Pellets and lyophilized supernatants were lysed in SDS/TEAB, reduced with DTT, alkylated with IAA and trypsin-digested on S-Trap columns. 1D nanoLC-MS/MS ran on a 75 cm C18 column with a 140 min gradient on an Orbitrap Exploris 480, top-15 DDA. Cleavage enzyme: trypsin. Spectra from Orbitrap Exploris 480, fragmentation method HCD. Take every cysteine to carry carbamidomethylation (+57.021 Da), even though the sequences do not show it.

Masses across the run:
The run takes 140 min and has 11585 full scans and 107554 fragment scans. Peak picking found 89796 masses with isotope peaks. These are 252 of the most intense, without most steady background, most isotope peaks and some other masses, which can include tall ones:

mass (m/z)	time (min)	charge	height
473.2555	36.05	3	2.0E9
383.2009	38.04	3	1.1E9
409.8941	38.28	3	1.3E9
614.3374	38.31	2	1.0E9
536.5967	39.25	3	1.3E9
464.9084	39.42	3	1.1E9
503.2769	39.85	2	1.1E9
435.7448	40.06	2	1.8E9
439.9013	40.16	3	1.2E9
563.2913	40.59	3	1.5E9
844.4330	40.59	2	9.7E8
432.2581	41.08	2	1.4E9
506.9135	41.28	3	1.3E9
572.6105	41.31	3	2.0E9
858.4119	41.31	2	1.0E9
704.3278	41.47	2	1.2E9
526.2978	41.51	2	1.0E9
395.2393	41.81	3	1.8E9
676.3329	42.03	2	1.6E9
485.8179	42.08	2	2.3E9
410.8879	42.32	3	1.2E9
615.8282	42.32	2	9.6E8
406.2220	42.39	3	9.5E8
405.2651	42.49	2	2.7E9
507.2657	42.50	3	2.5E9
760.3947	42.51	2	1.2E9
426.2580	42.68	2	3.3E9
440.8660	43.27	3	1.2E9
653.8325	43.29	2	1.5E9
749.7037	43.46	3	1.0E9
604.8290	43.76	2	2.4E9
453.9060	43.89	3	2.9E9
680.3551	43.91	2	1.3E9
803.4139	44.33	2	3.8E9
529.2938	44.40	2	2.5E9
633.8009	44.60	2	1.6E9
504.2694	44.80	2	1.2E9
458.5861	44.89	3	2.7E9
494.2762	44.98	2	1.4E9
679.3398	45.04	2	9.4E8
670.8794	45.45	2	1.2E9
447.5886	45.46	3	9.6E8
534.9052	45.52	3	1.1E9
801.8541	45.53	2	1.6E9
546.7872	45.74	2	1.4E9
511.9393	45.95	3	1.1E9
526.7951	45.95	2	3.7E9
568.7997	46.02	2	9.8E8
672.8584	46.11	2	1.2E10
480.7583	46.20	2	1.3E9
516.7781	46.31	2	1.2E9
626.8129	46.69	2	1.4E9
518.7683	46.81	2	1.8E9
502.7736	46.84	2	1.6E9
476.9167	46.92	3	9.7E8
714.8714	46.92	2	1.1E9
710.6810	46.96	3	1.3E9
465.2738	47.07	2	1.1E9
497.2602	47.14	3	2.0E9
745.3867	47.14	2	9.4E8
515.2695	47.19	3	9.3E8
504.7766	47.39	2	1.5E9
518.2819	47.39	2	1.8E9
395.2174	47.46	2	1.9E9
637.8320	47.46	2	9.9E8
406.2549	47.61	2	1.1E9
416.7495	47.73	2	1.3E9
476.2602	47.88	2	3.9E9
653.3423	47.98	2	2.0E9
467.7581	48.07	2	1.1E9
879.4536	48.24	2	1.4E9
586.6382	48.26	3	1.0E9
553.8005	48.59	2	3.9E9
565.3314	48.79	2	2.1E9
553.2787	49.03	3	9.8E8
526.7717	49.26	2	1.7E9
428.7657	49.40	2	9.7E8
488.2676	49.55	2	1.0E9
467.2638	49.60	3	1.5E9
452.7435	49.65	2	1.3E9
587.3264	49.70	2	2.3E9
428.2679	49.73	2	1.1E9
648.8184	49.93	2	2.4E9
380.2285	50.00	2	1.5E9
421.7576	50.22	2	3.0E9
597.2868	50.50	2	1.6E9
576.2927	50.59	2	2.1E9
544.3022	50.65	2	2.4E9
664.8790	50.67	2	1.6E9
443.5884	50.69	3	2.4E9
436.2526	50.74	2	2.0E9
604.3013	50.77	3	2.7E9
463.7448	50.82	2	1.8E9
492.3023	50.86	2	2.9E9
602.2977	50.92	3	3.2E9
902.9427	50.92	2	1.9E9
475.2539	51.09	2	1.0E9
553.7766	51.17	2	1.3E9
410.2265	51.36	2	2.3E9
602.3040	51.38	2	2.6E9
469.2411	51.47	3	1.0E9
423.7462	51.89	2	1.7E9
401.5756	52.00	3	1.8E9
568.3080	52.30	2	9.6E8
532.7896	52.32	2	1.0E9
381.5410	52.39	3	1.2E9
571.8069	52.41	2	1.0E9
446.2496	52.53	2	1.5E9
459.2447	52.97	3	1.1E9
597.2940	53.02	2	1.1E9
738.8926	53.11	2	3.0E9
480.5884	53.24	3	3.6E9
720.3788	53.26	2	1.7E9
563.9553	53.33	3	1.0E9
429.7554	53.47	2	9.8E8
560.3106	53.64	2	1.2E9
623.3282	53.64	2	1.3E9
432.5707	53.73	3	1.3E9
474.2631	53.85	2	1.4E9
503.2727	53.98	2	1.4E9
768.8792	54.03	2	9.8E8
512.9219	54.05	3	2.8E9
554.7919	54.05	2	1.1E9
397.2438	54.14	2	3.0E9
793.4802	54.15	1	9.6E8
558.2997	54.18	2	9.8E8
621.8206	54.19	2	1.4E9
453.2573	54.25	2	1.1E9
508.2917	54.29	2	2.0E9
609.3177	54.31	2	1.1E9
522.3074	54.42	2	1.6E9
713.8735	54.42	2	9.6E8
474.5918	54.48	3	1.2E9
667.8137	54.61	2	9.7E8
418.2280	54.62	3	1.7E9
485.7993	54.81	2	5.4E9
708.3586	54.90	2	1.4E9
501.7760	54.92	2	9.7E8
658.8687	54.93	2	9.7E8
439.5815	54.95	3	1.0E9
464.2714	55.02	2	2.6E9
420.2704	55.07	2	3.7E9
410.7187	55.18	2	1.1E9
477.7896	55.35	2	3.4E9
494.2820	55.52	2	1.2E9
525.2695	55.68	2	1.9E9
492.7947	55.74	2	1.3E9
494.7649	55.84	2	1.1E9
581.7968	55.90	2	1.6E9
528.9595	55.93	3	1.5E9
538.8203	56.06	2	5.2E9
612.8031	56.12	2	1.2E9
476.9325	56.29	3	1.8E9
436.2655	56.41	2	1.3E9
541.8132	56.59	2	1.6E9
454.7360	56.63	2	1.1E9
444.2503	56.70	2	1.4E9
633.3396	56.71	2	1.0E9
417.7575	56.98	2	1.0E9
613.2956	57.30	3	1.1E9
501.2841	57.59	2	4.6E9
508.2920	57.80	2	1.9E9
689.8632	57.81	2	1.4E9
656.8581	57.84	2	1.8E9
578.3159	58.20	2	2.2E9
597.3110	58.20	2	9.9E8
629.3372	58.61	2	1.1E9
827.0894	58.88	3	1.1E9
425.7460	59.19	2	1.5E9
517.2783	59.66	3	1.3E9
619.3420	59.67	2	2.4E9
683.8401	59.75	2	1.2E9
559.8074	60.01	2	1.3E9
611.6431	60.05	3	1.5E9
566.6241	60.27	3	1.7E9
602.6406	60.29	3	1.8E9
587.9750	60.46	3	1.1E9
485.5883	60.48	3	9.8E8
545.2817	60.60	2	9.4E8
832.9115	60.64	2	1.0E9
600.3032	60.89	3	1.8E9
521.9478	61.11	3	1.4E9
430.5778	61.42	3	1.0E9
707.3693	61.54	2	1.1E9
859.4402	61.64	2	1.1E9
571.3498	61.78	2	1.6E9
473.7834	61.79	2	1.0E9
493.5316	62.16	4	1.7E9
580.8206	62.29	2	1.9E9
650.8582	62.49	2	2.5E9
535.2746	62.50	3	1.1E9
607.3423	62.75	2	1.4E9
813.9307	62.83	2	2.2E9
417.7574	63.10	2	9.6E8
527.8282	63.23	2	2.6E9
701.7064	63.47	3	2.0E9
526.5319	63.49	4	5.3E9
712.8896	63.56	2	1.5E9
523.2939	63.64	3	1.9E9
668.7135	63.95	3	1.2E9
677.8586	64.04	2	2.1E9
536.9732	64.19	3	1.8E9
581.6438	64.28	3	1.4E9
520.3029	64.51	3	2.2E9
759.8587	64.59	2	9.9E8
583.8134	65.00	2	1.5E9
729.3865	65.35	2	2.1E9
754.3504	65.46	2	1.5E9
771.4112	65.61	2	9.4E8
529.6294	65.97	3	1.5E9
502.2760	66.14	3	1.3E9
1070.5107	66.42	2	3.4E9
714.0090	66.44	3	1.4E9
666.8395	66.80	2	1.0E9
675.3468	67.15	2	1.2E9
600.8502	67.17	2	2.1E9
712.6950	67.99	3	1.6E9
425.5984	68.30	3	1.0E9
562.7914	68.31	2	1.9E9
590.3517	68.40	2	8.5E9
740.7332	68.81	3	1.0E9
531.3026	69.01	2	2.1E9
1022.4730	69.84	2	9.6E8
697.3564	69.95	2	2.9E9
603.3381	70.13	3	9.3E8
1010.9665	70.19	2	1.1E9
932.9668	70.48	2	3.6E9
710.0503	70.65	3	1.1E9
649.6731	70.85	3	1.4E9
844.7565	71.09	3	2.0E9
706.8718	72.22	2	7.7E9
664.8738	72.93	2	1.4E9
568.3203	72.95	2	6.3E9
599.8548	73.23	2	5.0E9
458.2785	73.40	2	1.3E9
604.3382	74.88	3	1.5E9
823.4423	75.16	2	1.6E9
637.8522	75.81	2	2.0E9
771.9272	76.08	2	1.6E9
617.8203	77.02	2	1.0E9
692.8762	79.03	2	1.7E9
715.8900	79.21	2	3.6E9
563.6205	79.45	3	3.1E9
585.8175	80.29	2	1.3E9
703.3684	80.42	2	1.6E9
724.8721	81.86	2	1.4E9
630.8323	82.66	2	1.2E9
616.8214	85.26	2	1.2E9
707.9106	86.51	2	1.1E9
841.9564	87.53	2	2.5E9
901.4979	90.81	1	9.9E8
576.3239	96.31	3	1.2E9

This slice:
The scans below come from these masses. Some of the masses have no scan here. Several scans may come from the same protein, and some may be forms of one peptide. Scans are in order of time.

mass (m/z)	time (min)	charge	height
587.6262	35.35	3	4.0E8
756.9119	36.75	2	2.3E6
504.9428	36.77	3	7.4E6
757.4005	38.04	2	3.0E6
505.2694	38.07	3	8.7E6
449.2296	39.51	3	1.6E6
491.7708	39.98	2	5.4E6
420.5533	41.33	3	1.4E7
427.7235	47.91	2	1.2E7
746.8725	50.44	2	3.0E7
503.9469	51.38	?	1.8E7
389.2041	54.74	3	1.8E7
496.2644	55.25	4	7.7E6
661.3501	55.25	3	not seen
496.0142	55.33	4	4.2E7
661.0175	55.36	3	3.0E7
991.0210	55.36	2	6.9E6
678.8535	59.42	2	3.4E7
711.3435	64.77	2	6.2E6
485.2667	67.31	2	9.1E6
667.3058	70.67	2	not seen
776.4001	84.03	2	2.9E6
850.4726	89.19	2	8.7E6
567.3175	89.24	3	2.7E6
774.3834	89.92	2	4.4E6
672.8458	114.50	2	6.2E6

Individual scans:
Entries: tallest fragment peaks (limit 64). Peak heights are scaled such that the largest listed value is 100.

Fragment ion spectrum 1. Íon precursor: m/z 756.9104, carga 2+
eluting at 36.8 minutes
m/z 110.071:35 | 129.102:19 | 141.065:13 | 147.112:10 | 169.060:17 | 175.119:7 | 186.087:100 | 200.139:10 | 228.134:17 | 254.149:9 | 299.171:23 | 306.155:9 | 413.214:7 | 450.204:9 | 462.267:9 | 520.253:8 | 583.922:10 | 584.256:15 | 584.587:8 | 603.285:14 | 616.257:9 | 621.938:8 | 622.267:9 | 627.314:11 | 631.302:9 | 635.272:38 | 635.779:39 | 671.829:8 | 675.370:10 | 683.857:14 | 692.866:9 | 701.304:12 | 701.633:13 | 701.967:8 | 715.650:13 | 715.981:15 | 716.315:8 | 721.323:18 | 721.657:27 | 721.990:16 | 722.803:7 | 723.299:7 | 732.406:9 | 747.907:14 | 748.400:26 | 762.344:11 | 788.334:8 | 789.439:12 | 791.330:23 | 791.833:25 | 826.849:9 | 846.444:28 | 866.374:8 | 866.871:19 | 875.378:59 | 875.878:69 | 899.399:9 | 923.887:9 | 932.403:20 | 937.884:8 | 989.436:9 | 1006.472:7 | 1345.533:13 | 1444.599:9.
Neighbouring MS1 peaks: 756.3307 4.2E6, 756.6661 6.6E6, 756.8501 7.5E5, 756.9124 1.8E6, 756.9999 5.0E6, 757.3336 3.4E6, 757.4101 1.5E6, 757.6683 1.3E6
Likeliest peptide: KDENRPNGQLTLK
Reliability: fairly high
From: Bacterial surface antigen (D15) domain-containing protein (DWW10_05085, A0A412YF88, Bacteroides intestinalis)
Peak assignments: y1-H2O = 129.10, y1 = 147.11, b9 2+ = 520.25, b11 2+ = 627.31, b12 2+ = 683.86, y12 2+ = 692.87, precursor-H2O 2+ = 747.91, precursor-NH3 2+ = 748.40

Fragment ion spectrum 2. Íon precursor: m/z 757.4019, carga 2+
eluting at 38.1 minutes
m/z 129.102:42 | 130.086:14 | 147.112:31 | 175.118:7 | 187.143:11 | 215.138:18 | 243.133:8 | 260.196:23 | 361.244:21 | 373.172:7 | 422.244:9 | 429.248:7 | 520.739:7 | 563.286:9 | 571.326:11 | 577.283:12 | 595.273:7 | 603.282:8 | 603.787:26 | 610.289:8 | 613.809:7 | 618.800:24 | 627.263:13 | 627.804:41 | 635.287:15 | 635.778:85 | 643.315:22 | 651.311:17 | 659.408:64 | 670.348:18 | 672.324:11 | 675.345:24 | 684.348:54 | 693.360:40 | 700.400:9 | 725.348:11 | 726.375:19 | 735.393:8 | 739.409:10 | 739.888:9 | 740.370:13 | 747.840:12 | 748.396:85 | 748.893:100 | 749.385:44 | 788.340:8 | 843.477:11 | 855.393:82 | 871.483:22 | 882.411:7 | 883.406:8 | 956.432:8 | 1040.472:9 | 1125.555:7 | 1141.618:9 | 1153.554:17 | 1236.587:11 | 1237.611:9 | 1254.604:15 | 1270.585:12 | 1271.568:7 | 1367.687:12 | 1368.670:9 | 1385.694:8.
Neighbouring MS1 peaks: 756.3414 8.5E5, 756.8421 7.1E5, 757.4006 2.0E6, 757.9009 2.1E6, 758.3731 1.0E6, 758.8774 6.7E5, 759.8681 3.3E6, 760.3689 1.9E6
Compared with scan 1, this peptide measures about 0.98 Da heavier. Shared peaks include scan 1's y1. Moved by the same mass, divided by the ion's charge: scan 1's b9 2+ to 520.74, b11 2+ to 627.80, b12 2+ to 684.35, y12 2+ to 693.36.
Likeliest peptide: KDENRPN(+0.98)GQLTLK
Reliability: high
From: Bacterial surface antigen (D15) domain-containing protein (DWW10_05085, A0A412YF88, Bacteroides intestinalis)
Peak assignments: y1-H2O = 129.10, y1-NH3 = 130.09, y1 = 147.11, internal LT-CO = 187.14, internal LT = 215.14, y2 = 260.20, y3 = 361.24, b3 = 373.17, b9 2+ = 520.74, b10 2+ = 577.28, b11-H2O 2+ = 618.80, b11 2+ = 627.80, b5 = 643.32, y6 = 659.41, b12-H2O 2+ = 675.35, b12 2+ = 684.35, y12 2+ = 693.36, b6 = 740.37, precursor-H2O 2+ = 748.40, precursor-NH3 2+ = 748.89, b7 = 855.39, y8 = 871.48, b9 = 1040.47, a10 = 1125.56, b10 = 1153.55, b11-H2O = 1236.59, b11 = 1254.60, b12 = 1367.69, y12-NH3 = 1368.67, y12 = 1385.69

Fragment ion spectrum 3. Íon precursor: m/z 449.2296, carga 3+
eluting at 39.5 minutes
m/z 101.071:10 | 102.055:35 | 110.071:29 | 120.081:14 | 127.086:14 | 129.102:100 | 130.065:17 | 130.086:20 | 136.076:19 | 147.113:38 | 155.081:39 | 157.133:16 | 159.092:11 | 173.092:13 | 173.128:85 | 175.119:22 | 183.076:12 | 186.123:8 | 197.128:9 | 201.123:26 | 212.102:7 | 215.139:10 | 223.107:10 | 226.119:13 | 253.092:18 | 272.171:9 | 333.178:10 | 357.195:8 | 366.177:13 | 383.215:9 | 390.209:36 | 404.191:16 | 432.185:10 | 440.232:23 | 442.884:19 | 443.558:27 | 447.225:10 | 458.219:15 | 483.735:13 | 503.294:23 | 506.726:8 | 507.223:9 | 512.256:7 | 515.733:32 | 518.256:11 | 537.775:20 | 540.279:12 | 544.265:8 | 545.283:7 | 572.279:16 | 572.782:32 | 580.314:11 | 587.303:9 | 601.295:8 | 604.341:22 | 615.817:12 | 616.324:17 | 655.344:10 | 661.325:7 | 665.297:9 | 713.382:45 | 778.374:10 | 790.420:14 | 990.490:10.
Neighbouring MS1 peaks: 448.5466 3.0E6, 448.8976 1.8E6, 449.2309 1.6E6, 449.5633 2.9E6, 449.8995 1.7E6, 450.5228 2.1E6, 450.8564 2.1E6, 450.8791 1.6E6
Likeliest peptide: SIGPGGYPPDKEK via the M+1 peak
Reliability: high
From: Bacterial surface antigen (D15) domain-containing protein (DWW10_05085, A0A412YF88, Bacteroides intestinalis)
Peak assignments: imm E = 102.06, y1-H2O = 129.10, y1-NH3 = 130.09, imm Y = 136.08, y1 = 147.11, a2 = 173.13, b2 = 201.12, internal GPG = 212.10, y6 2+ = 357.20, y10 2+ = 544.27, y11 2+ = 572.78, y5 = 616.32, y6 = 713.38, y9 = 990.49

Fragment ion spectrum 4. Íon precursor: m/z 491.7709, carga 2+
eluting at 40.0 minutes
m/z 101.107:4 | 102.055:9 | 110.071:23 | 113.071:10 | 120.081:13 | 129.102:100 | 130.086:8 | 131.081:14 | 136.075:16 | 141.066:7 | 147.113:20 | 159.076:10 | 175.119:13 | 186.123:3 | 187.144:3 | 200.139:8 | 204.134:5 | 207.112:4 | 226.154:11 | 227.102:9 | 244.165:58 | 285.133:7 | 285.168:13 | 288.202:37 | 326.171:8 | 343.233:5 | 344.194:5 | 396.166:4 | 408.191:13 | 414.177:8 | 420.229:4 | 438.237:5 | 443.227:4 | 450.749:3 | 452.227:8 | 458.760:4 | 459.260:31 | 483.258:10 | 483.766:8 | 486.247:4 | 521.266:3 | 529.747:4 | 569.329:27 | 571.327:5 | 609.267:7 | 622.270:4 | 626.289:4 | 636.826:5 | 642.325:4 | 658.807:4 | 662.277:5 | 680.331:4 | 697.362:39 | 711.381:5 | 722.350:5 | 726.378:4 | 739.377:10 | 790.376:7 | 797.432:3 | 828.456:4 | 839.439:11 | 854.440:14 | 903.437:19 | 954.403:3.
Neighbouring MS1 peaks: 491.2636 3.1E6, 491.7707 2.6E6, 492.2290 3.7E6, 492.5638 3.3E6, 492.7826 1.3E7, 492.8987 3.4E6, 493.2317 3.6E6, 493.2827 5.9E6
Likeliest peptide: KGYYNIPK
Reliability: high
From: Bacterial surface antigen (D15) domain-containing protein (DWW10_05085, A0A412YF88, Bacteroides intestinalis)
Peak assignments: a1 = 101.11, y1-H2O = 129.10, y1-NH3 = 130.09, imm Y = 136.08, y1 = 147.11, b2 = 186.12, y2-H2O = 226.15, y2 = 244.17, precursor-NH3 2+ = 483.26, b5-NH3 = 609.27, b5 = 626.29, a6 = 711.38, b6-NH3 = 722.35, b6 = 739.38, y7 = 854.44
Looks chimeric with: AKEM(+15.99)ADKLPEVPK (3+), giving b2 = 200.14, y3 = 343.23, y5 = 569.33, b6 = 662.28, b7 = 790.38

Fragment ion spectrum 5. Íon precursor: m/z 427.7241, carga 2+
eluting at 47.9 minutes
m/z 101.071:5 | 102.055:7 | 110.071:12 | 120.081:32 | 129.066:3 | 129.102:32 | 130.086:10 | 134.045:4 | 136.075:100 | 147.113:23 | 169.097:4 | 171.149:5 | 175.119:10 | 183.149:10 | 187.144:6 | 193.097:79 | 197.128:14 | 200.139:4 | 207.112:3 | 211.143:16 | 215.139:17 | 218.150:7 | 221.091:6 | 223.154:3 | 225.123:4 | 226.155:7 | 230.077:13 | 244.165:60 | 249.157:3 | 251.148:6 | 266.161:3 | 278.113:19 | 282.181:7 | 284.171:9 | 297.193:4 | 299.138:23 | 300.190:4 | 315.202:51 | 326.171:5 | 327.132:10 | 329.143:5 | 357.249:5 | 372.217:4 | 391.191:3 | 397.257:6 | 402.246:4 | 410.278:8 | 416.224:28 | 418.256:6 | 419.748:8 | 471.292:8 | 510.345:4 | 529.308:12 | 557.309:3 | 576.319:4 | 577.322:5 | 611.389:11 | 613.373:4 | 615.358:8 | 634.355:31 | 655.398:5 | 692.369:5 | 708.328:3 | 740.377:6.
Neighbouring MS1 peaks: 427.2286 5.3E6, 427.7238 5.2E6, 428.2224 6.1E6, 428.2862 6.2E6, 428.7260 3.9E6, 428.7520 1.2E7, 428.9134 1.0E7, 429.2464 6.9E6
Likeliest peptide: GYYNIPK
Reliability: fairly high
From: Bacterial surface antigen (D15) domain-containing protein (DWW10_05085, A0A412YF88, Bacteroides intestinalis)
Peak assignments: y1-H2O = 129.10, y1-NH3 = 130.09, imm Y = 136.08, y1 = 147.11, a2 = 193.10, b2 = 221.09, y2-H2O = 226.16, y2 = 244.17, y3 = 357.25, y4 = 471.29, y5 = 634.36, b6 = 708.33

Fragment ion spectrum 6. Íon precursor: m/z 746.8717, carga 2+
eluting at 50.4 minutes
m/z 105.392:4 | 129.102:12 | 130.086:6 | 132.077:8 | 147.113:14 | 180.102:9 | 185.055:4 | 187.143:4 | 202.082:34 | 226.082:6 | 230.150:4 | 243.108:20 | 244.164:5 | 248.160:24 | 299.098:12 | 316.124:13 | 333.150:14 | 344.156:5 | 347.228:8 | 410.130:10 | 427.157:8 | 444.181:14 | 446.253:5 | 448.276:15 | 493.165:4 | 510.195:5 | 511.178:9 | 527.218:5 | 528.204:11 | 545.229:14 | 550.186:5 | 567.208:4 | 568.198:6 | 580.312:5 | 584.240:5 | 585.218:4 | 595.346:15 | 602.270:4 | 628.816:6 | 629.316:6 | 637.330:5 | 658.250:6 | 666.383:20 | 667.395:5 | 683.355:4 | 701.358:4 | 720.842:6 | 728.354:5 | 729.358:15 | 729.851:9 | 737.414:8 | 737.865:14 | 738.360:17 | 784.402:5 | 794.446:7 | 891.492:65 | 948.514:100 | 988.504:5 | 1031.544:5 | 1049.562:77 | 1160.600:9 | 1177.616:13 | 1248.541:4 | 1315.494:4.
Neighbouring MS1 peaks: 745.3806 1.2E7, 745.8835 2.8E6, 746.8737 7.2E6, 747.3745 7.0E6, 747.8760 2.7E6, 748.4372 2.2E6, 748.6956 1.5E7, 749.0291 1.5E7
Likeliest peptide: SNNQTGPGAAFTVTK
Reliability: high
From: Bacterial surface antigen (D15) domain-containing protein (DWW10_05085, A0A412YF88, Bacteroides intestinalis)
Peak assignments: y1-H2O = 129.10, y1-NH3 = 130.09, y1 = 147.11, b2-NH3 = 185.06, b2 = 202.08, y2-H2O = 230.15, internal NQ = 243.11, y2 = 248.16, b3-NH3 = 299.10, b3 = 316.12, internal NQT = 344.16, y3 = 347.23, b4-NH3 = 427.16, b4 = 444.18, y9 2+ = 446.25, y4 = 448.28, b5-H2O = 527.22, b5-NH3 = 528.20, b5 = 545.23, y12-H2O 2+ = 580.31, b6-H2O = 584.24, b6-NH3 = 585.22, y5 = 595.35, y13-H2O 2+ = 637.33, y6 = 666.38, y7 = 737.41, precursor-H2O 2+ = 737.87, precursor-NH3 2+ = 738.36, y8 = 794.45, y9 = 891.49, y10 = 948.51, y11-H2O = 1031.54, y11 = 1049.56, y12-NH3 = 1160.60, y12 = 1177.62

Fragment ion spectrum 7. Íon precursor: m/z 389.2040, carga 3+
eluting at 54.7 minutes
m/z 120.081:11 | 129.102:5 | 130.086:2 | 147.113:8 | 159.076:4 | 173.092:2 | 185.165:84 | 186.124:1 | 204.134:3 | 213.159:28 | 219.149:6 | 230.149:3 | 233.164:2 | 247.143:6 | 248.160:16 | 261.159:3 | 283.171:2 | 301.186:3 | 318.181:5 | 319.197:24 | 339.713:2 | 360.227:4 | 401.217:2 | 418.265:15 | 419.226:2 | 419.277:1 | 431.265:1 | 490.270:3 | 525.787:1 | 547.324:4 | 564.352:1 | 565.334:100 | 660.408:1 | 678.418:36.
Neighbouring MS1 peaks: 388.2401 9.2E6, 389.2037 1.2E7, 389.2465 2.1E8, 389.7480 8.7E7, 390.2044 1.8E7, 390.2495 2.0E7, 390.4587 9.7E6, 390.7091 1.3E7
Likeliest peptide: DAERPFFVGK
Reliability: fairly high
From: Bacterial surface antigen (D15) domain-containing protein (DWW10_05085, A0A412YF88, Bacteroides intestinalis)
Peak assignments: imm F = 120.08, y1-H2O = 129.10, y1-NH3 = 130.09, y1 = 147.11, a2 = 159.08, y2-H2O = 186.12, y2 = 204.13, y8 2+ = 490.27, y9 2+ = 525.79

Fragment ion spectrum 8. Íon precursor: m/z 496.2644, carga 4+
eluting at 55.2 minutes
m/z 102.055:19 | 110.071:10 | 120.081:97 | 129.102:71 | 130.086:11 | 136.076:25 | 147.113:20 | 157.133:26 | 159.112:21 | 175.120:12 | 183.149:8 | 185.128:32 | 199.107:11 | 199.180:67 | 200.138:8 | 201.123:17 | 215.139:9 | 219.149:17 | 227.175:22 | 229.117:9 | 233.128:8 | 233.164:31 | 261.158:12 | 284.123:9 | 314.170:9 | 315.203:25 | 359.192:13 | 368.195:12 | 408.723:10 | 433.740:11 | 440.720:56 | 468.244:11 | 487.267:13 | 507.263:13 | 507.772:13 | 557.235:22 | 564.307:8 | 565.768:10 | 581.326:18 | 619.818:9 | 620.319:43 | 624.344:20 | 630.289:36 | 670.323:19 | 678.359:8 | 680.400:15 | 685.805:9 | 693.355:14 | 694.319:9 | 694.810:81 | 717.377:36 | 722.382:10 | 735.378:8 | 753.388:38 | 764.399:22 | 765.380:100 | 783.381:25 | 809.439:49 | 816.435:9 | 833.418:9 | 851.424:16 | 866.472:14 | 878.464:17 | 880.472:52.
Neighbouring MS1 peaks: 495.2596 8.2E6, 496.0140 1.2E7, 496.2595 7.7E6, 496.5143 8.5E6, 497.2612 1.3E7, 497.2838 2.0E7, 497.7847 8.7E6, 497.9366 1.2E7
Likeliest peptide: EGLKPGETGVFLETAHPAK via the M+1 peak
Reliability: fairly high
From: Threonine synthase (thrC, A0A6N2R179, Bacteroides intestinalis)
Peak assignments: a1 = 102.06, imm H = 110.07, imm F = 120.08, y1-H2O = 129.10, y1-NH3 = 130.09, y1 = 147.11, y2-H2O = 200.14, y2-NH3 = 201.12, internal PGE = 284.12, y3 = 315.20, y7-H2O 2+ = 368.20, y8 2+ = 433.74, y6 = 624.34, b7-H2O = 693.36, y7-H2O = 735.38, y7 = 753.39, b9-H2O = 851.42, y8 = 866.47

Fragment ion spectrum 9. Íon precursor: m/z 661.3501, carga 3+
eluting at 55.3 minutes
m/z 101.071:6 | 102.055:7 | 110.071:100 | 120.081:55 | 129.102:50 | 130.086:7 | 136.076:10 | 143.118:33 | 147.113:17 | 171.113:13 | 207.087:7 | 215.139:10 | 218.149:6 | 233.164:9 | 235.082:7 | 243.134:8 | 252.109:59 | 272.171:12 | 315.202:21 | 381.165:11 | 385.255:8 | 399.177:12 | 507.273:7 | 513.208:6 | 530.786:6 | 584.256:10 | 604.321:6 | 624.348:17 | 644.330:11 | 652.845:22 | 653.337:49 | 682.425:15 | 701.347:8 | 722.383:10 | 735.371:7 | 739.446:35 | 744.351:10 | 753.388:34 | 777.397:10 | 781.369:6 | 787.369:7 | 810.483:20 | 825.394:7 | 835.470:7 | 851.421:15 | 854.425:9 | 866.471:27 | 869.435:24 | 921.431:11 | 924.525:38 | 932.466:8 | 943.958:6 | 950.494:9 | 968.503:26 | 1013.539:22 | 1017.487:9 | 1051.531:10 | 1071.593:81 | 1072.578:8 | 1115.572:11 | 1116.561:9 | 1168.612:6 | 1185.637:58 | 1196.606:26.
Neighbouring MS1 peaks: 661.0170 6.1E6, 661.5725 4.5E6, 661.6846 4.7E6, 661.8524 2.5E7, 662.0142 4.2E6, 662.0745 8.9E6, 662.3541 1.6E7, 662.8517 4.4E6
Likeliest peptide: EGLKPGETGVFLETAHPAK via the M+1 peak
Reliability: high
From: Threonine synthase (thrC, A0A6N2R179, Bacteroides intestinalis)
Peak assignments: a1 = 102.06, imm H = 110.07, imm F = 120.08, y1-H2O = 129.10, y1-NH3 = 130.09, y1 = 147.11, y2 = 218.15, y3 = 315.20, y9 2+ = 507.27, y6 = 624.35, y7-H2O = 735.37, y7 = 753.39, y15 2+ = 777.40, b9-H2O = 851.42, y8 = 866.47, b9 = 869.44, b10-H2O = 950.49, b10 = 968.50, y9 = 1013.54, b11 = 1115.57

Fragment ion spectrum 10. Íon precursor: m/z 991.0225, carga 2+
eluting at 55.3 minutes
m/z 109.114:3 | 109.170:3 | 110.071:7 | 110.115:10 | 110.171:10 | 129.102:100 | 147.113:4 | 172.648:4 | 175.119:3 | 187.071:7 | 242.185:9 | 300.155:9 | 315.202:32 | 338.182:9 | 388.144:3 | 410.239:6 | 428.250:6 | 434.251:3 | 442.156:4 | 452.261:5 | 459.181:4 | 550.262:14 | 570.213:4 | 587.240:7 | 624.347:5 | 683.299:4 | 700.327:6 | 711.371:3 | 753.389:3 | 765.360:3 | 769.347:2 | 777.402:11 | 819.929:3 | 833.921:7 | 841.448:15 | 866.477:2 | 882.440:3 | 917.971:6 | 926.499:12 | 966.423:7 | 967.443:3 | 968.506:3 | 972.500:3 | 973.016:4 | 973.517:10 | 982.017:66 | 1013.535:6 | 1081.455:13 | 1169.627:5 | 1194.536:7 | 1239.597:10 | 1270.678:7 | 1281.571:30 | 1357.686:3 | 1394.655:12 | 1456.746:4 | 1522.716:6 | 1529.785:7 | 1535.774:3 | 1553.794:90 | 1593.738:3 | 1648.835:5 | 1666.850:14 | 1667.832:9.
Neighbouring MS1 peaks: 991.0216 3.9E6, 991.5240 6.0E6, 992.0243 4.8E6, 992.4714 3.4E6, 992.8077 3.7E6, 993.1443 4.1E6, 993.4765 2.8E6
Likeliest peptide: EGLKPGETGVFLETAHPAK
Reliability: high
From: Threonine synthase (thrC, A0A6N2R179, Bacteroides intestinalis)
Peak assignments: imm H = 110.07, y1-H2O = 129.10, y1 = 147.11, b2 = 187.07, internal LK = 242.19, b3 = 300.16, y3 = 315.20, b4-H2O = 410.24, b4 = 428.25, y4-H2O = 434.25, y4 = 452.26, y6 = 624.35, b7 = 711.37, y7 = 753.39, y15 2+ = 777.40, b16 2+ = 833.92, y16 2+ = 841.45, y8 = 866.48, b17 2+ = 882.44, b18 2+ = 917.97, y18 2+ = 926.50, b10 = 968.51, precursor-H2O 2+ = 982.02, y9 = 1013.54, y11 = 1169.63, y12 = 1270.68, b13 = 1357.69, y14 = 1456.75, b15 = 1529.79, y15-H2O = 1535.77, y15 = 1553.79, b16-H2O = 1648.84, b16 = 1666.85
Looks chimeric with: SGNEAQISIDSNSQPDYR (2+), giving y1 = 175.12, y2 = 338.18, b4 = 388.14, b5 = 459.18, y4 = 550.26, b6 = 587.24, b7 = 700.33, y8 = 966.42, y9 = 1081.46, y10 = 1194.54, y11 = 1281.57, y12 = 1394.66, y13 = 1522.72

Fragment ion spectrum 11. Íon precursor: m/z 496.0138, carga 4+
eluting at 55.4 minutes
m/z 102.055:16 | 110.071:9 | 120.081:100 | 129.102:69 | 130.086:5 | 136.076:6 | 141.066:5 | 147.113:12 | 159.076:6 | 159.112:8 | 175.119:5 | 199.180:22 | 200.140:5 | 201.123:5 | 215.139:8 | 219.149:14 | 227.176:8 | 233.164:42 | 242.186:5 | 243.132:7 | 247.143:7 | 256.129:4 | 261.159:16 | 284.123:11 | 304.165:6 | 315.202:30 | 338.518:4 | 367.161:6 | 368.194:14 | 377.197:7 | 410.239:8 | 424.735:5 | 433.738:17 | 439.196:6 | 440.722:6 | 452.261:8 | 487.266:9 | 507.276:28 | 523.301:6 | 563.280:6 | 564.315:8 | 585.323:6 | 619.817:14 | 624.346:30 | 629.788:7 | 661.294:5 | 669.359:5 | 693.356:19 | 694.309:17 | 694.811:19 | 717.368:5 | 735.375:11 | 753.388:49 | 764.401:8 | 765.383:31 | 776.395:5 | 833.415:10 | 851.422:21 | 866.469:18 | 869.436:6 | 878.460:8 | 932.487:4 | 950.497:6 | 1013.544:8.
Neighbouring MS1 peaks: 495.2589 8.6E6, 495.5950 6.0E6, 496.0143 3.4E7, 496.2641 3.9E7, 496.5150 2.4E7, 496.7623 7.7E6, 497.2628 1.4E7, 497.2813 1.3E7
Same neutral mass as scan 10, in a different charge state and at about the same time. The peaks in common include that scan's y1, y3, y4, y6, y7, y8 and y9.
Likeliest peptide: EGLKPGETGVFLETAHPAK
Reliability: high
From: Threonine synthase (thrC, A0A6N2R179, Bacteroides intestinalis)
Peak assignments: a1 = 102.06, imm H = 110.07, imm F = 120.08, y1-H2O = 129.10, y1-NH3 = 130.09, y1 = 147.11, a2 = 159.08, y2-H2O = 200.14, y2-NH3 = 201.12, internal LE-CO = 215.14, internal VF-CO = 219.15, internal FL-CO = 233.16, internal LK = 242.19, internal LE = 243.13, internal VF = 247.14, internal FL = 261.16, internal PGE = 284.12, y6-NH3 2+ = 304.17, y3 = 315.20, y9 3+ = 338.52, y7-H2O 2+ = 368.19, y7 2+ = 377.20, b4-H2O = 410.24, y8-H2O 2+ = 424.74, y8 2+ = 433.74, internal ETAH = 439.20, y4 = 452.26, y9 2+ = 507.28, y5 = 523.30, b6-H2O = 564.32, y11 2+ = 585.32, y6 = 624.35, b7-H2O = 693.36, y7-H2O = 735.38, y7 = 753.39, b9-H2O = 851.42, y8 = 866.47, b9 = 869.44, b10-H2O = 950.50, y9 = 1013.54

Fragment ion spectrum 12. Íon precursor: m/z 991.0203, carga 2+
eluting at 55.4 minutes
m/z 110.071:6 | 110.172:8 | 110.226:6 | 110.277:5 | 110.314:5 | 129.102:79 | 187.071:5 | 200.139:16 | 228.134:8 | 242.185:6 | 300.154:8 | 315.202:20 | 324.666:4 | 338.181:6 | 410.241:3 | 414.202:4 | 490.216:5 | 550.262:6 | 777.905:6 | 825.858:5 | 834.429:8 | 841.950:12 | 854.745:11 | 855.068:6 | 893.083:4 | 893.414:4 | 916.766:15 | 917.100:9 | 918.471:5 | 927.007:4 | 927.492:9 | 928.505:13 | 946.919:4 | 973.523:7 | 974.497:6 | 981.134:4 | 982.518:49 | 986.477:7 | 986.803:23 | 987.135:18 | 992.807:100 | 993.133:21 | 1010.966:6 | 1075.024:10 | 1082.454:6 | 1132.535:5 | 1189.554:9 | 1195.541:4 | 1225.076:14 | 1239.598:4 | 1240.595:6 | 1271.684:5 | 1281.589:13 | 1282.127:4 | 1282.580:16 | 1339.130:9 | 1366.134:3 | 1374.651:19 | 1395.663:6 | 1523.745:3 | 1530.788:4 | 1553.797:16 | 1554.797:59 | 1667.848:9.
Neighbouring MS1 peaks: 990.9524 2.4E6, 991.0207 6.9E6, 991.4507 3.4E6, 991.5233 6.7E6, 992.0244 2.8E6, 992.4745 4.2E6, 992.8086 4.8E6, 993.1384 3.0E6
The same precursor as scan 10 and at about the same time. The peaks in common include scan 10's b2, b3, y3 and y15.
Likeliest peptide: EGLKPGETGVFLETAHPAK
Reliability: low
From: Threonine synthase (thrC, A0A6N2R179, Bacteroides intestinalis), if the peptide is right
Peak assignments: imm H = 110.07, y1-H2O = 129.10, b2 = 187.07, y2-H2O = 200.14, b3 = 300.15, y3 = 315.20, b4-H2O = 410.24, precursor-NH3 2+ = 982.52, y15 = 1553.80

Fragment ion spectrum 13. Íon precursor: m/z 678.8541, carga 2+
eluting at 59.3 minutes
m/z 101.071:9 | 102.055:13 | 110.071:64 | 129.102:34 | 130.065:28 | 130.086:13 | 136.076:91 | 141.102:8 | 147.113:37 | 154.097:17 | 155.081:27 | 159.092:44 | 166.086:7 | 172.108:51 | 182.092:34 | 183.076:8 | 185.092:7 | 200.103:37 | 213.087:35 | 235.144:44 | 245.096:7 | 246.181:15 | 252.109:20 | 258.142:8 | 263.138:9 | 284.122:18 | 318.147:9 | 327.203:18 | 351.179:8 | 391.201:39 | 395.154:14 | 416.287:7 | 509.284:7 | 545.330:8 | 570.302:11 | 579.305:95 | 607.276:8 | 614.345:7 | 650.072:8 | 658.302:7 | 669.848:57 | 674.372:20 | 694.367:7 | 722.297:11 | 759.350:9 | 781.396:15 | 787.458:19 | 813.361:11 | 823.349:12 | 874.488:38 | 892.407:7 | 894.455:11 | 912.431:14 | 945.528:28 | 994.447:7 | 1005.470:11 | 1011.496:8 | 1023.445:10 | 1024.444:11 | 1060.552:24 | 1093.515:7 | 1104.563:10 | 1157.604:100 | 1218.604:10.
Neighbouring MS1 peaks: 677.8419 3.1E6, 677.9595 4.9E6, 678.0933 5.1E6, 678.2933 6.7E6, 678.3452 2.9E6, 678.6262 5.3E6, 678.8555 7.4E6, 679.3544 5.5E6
Likeliest peptide: QAPDASLEEAVVK
Reliability: high
From: Threonine synthase (thrC, A0A6N2R179, Bacteroides intestinalis)
Peak assignments: a1 = 101.07, imm E = 102.06, y1-H2O = 129.10, y1-NH3 = 130.09, y1 = 147.11, a2 = 172.11, b2-H2O = 182.09, b2-NH3 = 183.08, internal PD-CO = 185.09, b2 = 200.10, internal PD = 213.09, y2 = 246.18, internal APD = 284.12, b4-NH3 = 395.15, y4 = 416.29, y5 = 545.33, y11-H2O 2+ = 570.30, y11 2+ = 579.31, precursor-H2O 2+ = 669.85, y6 = 674.37, y7 = 787.46, y8 = 874.49, y9 = 945.53, b10-H2O = 994.45, y10 = 1060.55, b11-H2O = 1093.52, y11 = 1157.60
Looks chimeric with: YVETHYTEWTDTDPM(+15.99)K (3+), giving b2 = 263.14, y3 = 391.20, y5 = 607.28, y6 = 722.30, y7 = 823.35, b8 = 1023.45

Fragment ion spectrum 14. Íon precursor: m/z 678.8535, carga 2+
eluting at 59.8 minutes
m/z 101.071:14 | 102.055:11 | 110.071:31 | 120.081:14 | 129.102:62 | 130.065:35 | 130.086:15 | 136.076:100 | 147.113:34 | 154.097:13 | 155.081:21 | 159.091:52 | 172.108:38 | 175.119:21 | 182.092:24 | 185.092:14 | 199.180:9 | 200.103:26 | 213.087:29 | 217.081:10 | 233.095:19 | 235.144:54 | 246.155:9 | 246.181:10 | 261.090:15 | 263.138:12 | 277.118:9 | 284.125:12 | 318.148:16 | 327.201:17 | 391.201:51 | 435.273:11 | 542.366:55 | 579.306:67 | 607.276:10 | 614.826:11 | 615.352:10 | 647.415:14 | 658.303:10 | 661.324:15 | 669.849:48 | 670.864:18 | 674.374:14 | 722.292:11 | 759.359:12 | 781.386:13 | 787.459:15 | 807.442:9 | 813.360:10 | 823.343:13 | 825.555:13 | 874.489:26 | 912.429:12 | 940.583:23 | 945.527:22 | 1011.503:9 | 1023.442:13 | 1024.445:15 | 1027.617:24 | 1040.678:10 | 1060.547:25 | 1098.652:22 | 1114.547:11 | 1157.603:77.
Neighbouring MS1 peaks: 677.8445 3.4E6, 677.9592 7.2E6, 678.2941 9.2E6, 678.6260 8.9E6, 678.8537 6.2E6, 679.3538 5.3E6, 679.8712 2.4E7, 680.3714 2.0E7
The same precursor as scan 13 and at about the same time. Shared peaks include scan 13's y2, y6, y7, y8, y9, y10, y11 and y11 2+.
Likeliest peptide: QAPDASLEEAVVK
Reliability: high
From: Threonine synthase (thrC, A0A6N2R179, Bacteroides intestinalis)
Peak assignments: a1 = 101.07, imm E = 102.06, y1-H2O = 129.10, y1-NH3 = 130.09, y1 = 147.11, a2 = 172.11, b2-H2O = 182.09, b2 = 200.10, y2 = 246.18, internal APD = 284.13, y11 2+ = 579.31, y12 2+ = 614.83, precursor-H2O 2+ = 669.85, y6 = 674.37, y7 = 787.46, y8 = 874.49, y9 = 945.53, y10 = 1060.55, y11 = 1157.60

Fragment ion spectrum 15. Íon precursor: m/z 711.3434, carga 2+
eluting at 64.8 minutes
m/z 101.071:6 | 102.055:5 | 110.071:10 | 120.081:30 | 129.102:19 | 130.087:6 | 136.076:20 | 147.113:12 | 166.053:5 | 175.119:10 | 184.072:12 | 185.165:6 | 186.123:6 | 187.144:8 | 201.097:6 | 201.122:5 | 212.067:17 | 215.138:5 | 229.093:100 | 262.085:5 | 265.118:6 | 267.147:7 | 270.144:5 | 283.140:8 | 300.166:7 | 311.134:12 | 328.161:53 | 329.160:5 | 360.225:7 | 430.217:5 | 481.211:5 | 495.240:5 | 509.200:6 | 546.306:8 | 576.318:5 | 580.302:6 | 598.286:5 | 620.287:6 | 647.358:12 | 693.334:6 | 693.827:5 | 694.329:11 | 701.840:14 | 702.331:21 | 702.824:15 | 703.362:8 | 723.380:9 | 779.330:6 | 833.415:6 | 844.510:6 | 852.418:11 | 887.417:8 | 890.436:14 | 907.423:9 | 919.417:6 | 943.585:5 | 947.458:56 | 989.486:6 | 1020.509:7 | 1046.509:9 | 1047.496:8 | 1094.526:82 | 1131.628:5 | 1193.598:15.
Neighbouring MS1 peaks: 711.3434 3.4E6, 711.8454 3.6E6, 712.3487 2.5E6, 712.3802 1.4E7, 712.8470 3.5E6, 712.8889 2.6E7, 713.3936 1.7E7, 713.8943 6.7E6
Likeliest peptide: NNVFGGGETWNVK
Reliability: high
From: Bacterial surface antigen (D15) domain-containing protein (DWW10_05085, A0A412YF88, Bacteroides intestinalis)
Peak assignments: imm E = 102.06, imm F = 120.08, y1-H2O = 129.10, y1-NH3 = 130.09, y1 = 147.11, a2 = 201.10, b2-NH3 = 212.07, b2 = 229.09, a3 = 300.17, b3-NH3 = 311.13, b3 = 328.16, y3 = 360.23, y4 = 546.31, precursor-NH3 2+ = 702.82, y7 = 833.42, y8 = 890.44, y9 = 947.46, y10 = 1094.53, y11 = 1193.60

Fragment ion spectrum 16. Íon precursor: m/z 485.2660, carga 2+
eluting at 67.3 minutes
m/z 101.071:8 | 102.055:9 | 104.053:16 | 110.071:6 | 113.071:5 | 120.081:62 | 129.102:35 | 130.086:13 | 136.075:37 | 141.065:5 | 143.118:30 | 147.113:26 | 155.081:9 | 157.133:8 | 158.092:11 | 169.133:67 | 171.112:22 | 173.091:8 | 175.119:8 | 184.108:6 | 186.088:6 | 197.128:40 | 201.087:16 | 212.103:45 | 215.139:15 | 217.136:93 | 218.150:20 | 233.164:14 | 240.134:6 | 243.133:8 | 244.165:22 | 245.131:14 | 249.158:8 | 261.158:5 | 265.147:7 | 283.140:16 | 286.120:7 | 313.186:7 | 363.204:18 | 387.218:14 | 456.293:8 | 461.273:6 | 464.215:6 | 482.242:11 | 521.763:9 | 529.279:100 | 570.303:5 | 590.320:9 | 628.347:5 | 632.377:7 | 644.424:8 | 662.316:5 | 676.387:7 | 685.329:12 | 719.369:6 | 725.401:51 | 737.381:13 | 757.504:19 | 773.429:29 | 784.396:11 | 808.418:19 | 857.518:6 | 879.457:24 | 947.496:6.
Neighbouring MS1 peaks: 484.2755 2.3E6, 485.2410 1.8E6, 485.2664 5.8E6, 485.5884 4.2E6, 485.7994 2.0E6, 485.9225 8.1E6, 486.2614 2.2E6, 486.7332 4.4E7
Likeliest peptide: MIPVPGMPK
Reliability: high
From: Bacterial surface antigen (D15) domain-containing protein (DWW10_05085, A0A412YF88, Bacteroides intestinalis)
Peak assignments: imm M = 104.05, y1-H2O = 129.10, y1-NH3 = 130.09, y1 = 147.11, a2 = 217.14, y2 = 244.17, b2 = 245.13, internal PGM = 286.12, y7 2+ = 363.20, internal PVPGM = 482.24, y5 = 529.28, y6 = 628.35, y7 = 725.40
Looks chimeric with: VAELYAAFEKDAK (3+), giving b2 = 171.11, y2 = 218.15, y4 = 461.27, y6 = 737.38, y7 = 808.42, y8 = 879.46

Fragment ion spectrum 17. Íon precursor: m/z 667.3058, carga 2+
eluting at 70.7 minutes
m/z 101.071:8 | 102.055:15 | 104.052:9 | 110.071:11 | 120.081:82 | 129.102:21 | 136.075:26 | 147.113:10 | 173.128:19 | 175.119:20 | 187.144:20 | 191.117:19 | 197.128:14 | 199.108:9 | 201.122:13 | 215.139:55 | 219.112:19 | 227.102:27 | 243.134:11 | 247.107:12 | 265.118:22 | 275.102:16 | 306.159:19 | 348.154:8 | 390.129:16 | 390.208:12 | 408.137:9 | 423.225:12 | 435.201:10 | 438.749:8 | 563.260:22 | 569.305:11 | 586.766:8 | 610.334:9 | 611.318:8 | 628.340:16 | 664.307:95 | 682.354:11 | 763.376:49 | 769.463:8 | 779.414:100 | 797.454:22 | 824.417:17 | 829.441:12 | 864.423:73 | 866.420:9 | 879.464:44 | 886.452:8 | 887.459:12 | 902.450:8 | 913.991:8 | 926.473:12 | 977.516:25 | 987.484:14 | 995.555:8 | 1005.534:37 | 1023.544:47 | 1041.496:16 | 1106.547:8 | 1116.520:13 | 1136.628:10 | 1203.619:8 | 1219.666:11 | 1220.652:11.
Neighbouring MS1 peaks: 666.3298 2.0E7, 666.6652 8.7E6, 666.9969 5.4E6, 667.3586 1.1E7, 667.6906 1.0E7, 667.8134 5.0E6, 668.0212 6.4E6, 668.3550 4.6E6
Likeliest peptide: EYDFPASTTFR
Reliability: high
From: Bacterial surface antigen (D15) domain-containing protein (DWW10_05085, A0A412YF88, Bacteroides intestinalis)
Peak assignments: a1 = 102.06, imm F = 120.08, imm Y = 136.08, y1 = 175.12, a2 = 265.12, b2-H2O = 275.10, y5 2+ = 306.16, b3-H2O = 390.13, y7 2+ = 390.21, b3 = 408.14, y5 = 611.32, y6 = 682.35, y7 = 779.41, y8 = 926.47, y9 = 1041.50
Looks chimeric with: ELTSRPLPEITVTQEMR (3+), giving b2 = 243.13, y3 = 435.20, y4 = 563.26, y5 = 664.31, y6 = 763.38, b7 = 797.45, y7 = 864.42, b9 = 1023.54, y9 = 1106.55, b10 = 1136.63

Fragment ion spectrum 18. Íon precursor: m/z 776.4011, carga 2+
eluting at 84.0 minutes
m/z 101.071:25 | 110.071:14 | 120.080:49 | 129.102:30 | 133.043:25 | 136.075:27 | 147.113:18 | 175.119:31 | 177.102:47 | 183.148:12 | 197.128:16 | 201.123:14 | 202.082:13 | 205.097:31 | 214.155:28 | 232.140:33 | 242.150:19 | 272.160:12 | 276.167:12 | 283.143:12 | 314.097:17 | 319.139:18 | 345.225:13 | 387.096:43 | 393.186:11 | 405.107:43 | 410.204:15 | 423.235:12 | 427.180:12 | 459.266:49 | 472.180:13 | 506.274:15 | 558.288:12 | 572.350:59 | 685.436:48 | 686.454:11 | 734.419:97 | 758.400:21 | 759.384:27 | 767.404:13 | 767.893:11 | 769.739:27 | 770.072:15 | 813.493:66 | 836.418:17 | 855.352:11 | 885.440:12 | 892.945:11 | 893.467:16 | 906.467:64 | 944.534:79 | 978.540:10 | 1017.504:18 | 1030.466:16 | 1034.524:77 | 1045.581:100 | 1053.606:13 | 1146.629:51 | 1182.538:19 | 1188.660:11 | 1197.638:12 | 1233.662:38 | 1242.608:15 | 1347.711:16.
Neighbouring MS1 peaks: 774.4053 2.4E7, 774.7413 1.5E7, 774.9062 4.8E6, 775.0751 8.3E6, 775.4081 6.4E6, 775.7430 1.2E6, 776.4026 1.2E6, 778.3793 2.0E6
Likeliest peptide: GFNSTTMQIINLGR
Reliability: high
From: Bacterial surface antigen (D15) domain-containing protein (DWW10_05085, A0A412YF88, Bacteroides intestinalis)
Peak assignments: imm Q = 101.07, imm F = 120.08, y1 = 175.12, a2 = 177.10, internal NS = 202.08, b2 = 205.10, internal QI-CO = 214.16, y2 = 232.14, internal QI = 242.15, b3 = 319.14, y3 = 345.23, y4 = 459.27, y5 = 572.35, y6 = 685.44, precursor-NH3 2+ = 767.89, y7 = 813.49, y8 = 944.53, y9 = 1045.58, y10 = 1146.63, y11 = 1233.66, y12 = 1347.71

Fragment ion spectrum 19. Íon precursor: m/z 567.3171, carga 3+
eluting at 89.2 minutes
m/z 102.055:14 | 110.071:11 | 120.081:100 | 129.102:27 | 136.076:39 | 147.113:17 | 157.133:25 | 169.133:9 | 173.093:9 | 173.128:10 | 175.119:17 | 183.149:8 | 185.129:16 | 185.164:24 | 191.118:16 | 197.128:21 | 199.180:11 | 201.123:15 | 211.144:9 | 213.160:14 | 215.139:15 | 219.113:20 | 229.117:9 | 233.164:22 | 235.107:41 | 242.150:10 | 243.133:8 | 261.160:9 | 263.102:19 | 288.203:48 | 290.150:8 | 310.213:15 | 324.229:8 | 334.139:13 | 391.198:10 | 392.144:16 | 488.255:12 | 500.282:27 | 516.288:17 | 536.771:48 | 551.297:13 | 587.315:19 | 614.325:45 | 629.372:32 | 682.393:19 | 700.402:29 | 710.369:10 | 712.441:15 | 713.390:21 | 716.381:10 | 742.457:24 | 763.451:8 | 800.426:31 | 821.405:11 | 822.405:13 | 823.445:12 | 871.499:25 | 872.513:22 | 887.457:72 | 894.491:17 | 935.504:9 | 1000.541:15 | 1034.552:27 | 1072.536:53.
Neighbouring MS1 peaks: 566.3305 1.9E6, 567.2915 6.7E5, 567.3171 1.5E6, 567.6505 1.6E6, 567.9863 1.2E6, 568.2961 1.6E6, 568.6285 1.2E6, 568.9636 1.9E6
Likeliest peptide: FAATPVLISSVNPDIR
Reliability: high
From: Bacterial surface antigen (D15) domain-containing protein (DWW10_05085, A0A412YF88, Bacteroides intestinalis)
Peak assignments: imm F = 120.08, y1 = 175.12, a2 = 191.12, b2 = 219.11, y2 = 288.20, b3 = 290.15, internal PVL = 310.21, b4 = 391.20, b5 = 488.26, y4 = 500.28, b6 = 587.32, y5 = 614.33, b7-H2O = 682.39, b7 = 700.40, y6 = 713.39, y7 = 800.43, y8 = 887.46, y9 = 1000.54

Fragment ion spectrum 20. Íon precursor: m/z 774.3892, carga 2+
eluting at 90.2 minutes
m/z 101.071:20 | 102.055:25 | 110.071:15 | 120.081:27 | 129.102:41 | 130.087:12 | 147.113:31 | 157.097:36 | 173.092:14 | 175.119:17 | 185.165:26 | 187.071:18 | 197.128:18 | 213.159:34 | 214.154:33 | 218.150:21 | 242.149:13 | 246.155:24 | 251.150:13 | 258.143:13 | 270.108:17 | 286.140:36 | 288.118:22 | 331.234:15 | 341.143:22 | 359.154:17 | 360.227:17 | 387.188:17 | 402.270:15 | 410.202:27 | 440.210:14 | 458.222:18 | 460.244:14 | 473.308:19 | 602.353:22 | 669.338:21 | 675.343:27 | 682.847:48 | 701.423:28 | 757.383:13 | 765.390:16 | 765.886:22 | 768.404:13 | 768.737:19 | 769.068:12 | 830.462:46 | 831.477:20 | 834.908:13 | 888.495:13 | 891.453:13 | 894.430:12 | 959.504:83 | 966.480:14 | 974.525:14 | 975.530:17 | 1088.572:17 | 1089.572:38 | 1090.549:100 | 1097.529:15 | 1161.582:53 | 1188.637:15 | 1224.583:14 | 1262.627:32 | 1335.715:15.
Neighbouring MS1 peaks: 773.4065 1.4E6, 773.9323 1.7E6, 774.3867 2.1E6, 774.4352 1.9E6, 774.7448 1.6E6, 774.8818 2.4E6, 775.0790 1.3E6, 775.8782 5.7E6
Likeliest peptide: VGETAMEEVEAALAK
Reliability: fairly high
From: Bacterial surface antigen (D15) domain-containing protein (DWW10_05085, A0A412YF88, Bacteroides intestinalis)
Peak assignments: imm E = 102.06, a2 = 129.10, y1-NH3 = 130.09, y1 = 147.11, b2 = 157.10, internal TA = 173.09, internal GE = 187.07, y2 = 218.15, a3 = 258.14, internal GET-H2O = 270.11, b3 = 286.14, internal GET = 288.12, y3 = 331.23, internal GETA = 359.15, b4 = 387.19, y4 = 402.27, b5-H2O = 440.21, b5 = 458.22, y5 = 473.31, y6 = 602.35, y7 = 701.42, y8 = 830.46, y9 = 959.50, y10 = 1090.55, y11 = 1161.58, y12 = 1262.63

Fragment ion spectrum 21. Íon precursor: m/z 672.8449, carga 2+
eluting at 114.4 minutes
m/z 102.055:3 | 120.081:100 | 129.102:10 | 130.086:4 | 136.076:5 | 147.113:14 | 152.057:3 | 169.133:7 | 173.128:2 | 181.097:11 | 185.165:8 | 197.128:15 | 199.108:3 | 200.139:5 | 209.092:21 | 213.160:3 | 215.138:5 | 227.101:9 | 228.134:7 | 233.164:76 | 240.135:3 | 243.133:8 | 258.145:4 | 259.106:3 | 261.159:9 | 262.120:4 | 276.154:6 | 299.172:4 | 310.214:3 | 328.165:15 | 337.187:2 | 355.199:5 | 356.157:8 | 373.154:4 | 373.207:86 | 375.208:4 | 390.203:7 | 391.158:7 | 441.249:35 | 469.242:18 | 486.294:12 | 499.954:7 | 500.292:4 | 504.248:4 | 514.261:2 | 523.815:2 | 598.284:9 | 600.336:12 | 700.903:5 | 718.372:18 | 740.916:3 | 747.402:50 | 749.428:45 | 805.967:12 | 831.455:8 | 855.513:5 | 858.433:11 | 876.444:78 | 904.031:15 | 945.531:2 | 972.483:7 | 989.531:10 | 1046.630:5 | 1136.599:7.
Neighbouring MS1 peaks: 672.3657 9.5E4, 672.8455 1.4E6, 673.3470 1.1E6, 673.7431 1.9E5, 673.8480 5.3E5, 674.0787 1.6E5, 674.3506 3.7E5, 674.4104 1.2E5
Likeliest peptide: SIGPGGYPPDKEK
Reliability: very low
From: Bacterial surface antigen (D15) domain-containing protein (DWW10_05085, A0A412YF88, Bacteroides intestinalis), if the peptide is right
Peak assignments: imm E = 102.06, y1-H2O = 129.10, y1-NH3 = 130.09, imm Y = 136.08, y1 = 147.11, a2 = 173.13, b3-H2O = 240.14, b3 = 258.15, y2 = 276.15, b4-H2O = 337.19, b4 = 355.20, a6 = 441.25, b6 = 469.24, y7-H2O = 858.43, y7 = 876.44, y9-H2O = 972.48

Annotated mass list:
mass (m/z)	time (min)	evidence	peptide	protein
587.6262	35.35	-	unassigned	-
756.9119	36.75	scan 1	KDENRPNGQLTLK	Bacterial surface antigen (D15) domain-containing protein (A0A412YF88)
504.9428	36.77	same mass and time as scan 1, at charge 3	KDENRPNGQLTLK	Bacterial surface antigen (D15) domain-containing protein (A0A412YF88)
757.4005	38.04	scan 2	KDENRPN(+0.98)GQLTLK	Bacterial surface antigen (D15) domain-containing protein (A0A412YF88)
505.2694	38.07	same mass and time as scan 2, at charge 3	KDENRPN(+0.98)GQLTLK	Bacterial surface antigen (D15) domain-containing protein (A0A412YF88)
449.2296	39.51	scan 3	SIGPGGYPPDKEK via the M+1 peak	Bacterial surface antigen (D15) domain-containing protein (A0A412YF88)
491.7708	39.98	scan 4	KGYYNIPK	Bacterial surface antigen (D15) domain-containing protein (A0A412YF88)
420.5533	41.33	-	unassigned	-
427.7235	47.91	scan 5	GYYNIPK	Bacterial surface antigen (D15) domain-containing protein (A0A412YF88)
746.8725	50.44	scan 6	SNNQTGPGAAFTVTK	Bacterial surface antigen (D15) domain-containing protein (A0A412YF88)
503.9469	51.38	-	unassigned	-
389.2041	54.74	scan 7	DAERPFFVGK	Bacterial surface antigen (D15) domain-containing protein (A0A412YF88)
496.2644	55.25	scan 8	EGLKPGETGVFLETAHPAK via the M+1 peak	thrC
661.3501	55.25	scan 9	EGLKPGETGVFLETAHPAK via the M+1 peak	thrC
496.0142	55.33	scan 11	EGLKPGETGVFLETAHPAK	thrC
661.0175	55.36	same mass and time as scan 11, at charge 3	EGLKPGETGVFLETAHPAK	thrC
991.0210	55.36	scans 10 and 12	EGLKPGETGVFLETAHPAK	thrC
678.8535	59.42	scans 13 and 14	QAPDASLEEAVVK	thrC
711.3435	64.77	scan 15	NNVFGGGETWNVK	Bacterial surface antigen (D15) domain-containing protein (A0A412YF88)
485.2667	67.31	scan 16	MIPVPGMPK	Bacterial surface antigen (D15) domain-containing protein (A0A412YF88)
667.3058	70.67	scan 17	EYDFPASTTFR	Bacterial surface antigen (D15) domain-containing protein (A0A412YF88)
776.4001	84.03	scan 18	GFNSTTMQIINLGR	Bacterial surface antigen (D15) domain-containing protein (A0A412YF88)
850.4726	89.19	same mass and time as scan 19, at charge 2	FAATPVLISSVNPDIR	Bacterial surface antigen (D15) domain-containing protein (A0A412YF88)
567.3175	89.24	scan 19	FAATPVLISSVNPDIR	Bacterial surface antigen (D15) domain-containing protein (A0A412YF88)
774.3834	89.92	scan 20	VGETAMEEVEAALAK	Bacterial surface antigen (D15) domain-containing protein (A0A412YF88)
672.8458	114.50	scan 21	SIGPGGYPPDKEK (only a guess)	Bacterial surface antigen (D15) domain-containing protein (A0A412YF88), if the peptide is right

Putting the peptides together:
- Scans 1, 2, 3, 4, 5, 6, 7, 15, 16, 17, 18, 19 and 20: 12 peptides of Bacterial surface antigen (D15) domain-containing protein (DWW10_05085, A0A412YF88, Bacteroides intestinalis). These scans cover residues 46-60, 101-116, 169-182, 240-258, 385-412, 454-464, 653-665, 708-720 and 760-767 of its 782 residues. Scan 21 may belong here too.
- Scans 8, 9, 10, 11, 13 and 14: 2 peptides of Threonine synthase (thrC, A0A6N2R179, Bacteroides intestinalis). These scans cover residues 9-21 and 369-387 of its 433 residues. Scan 12 may belong here too.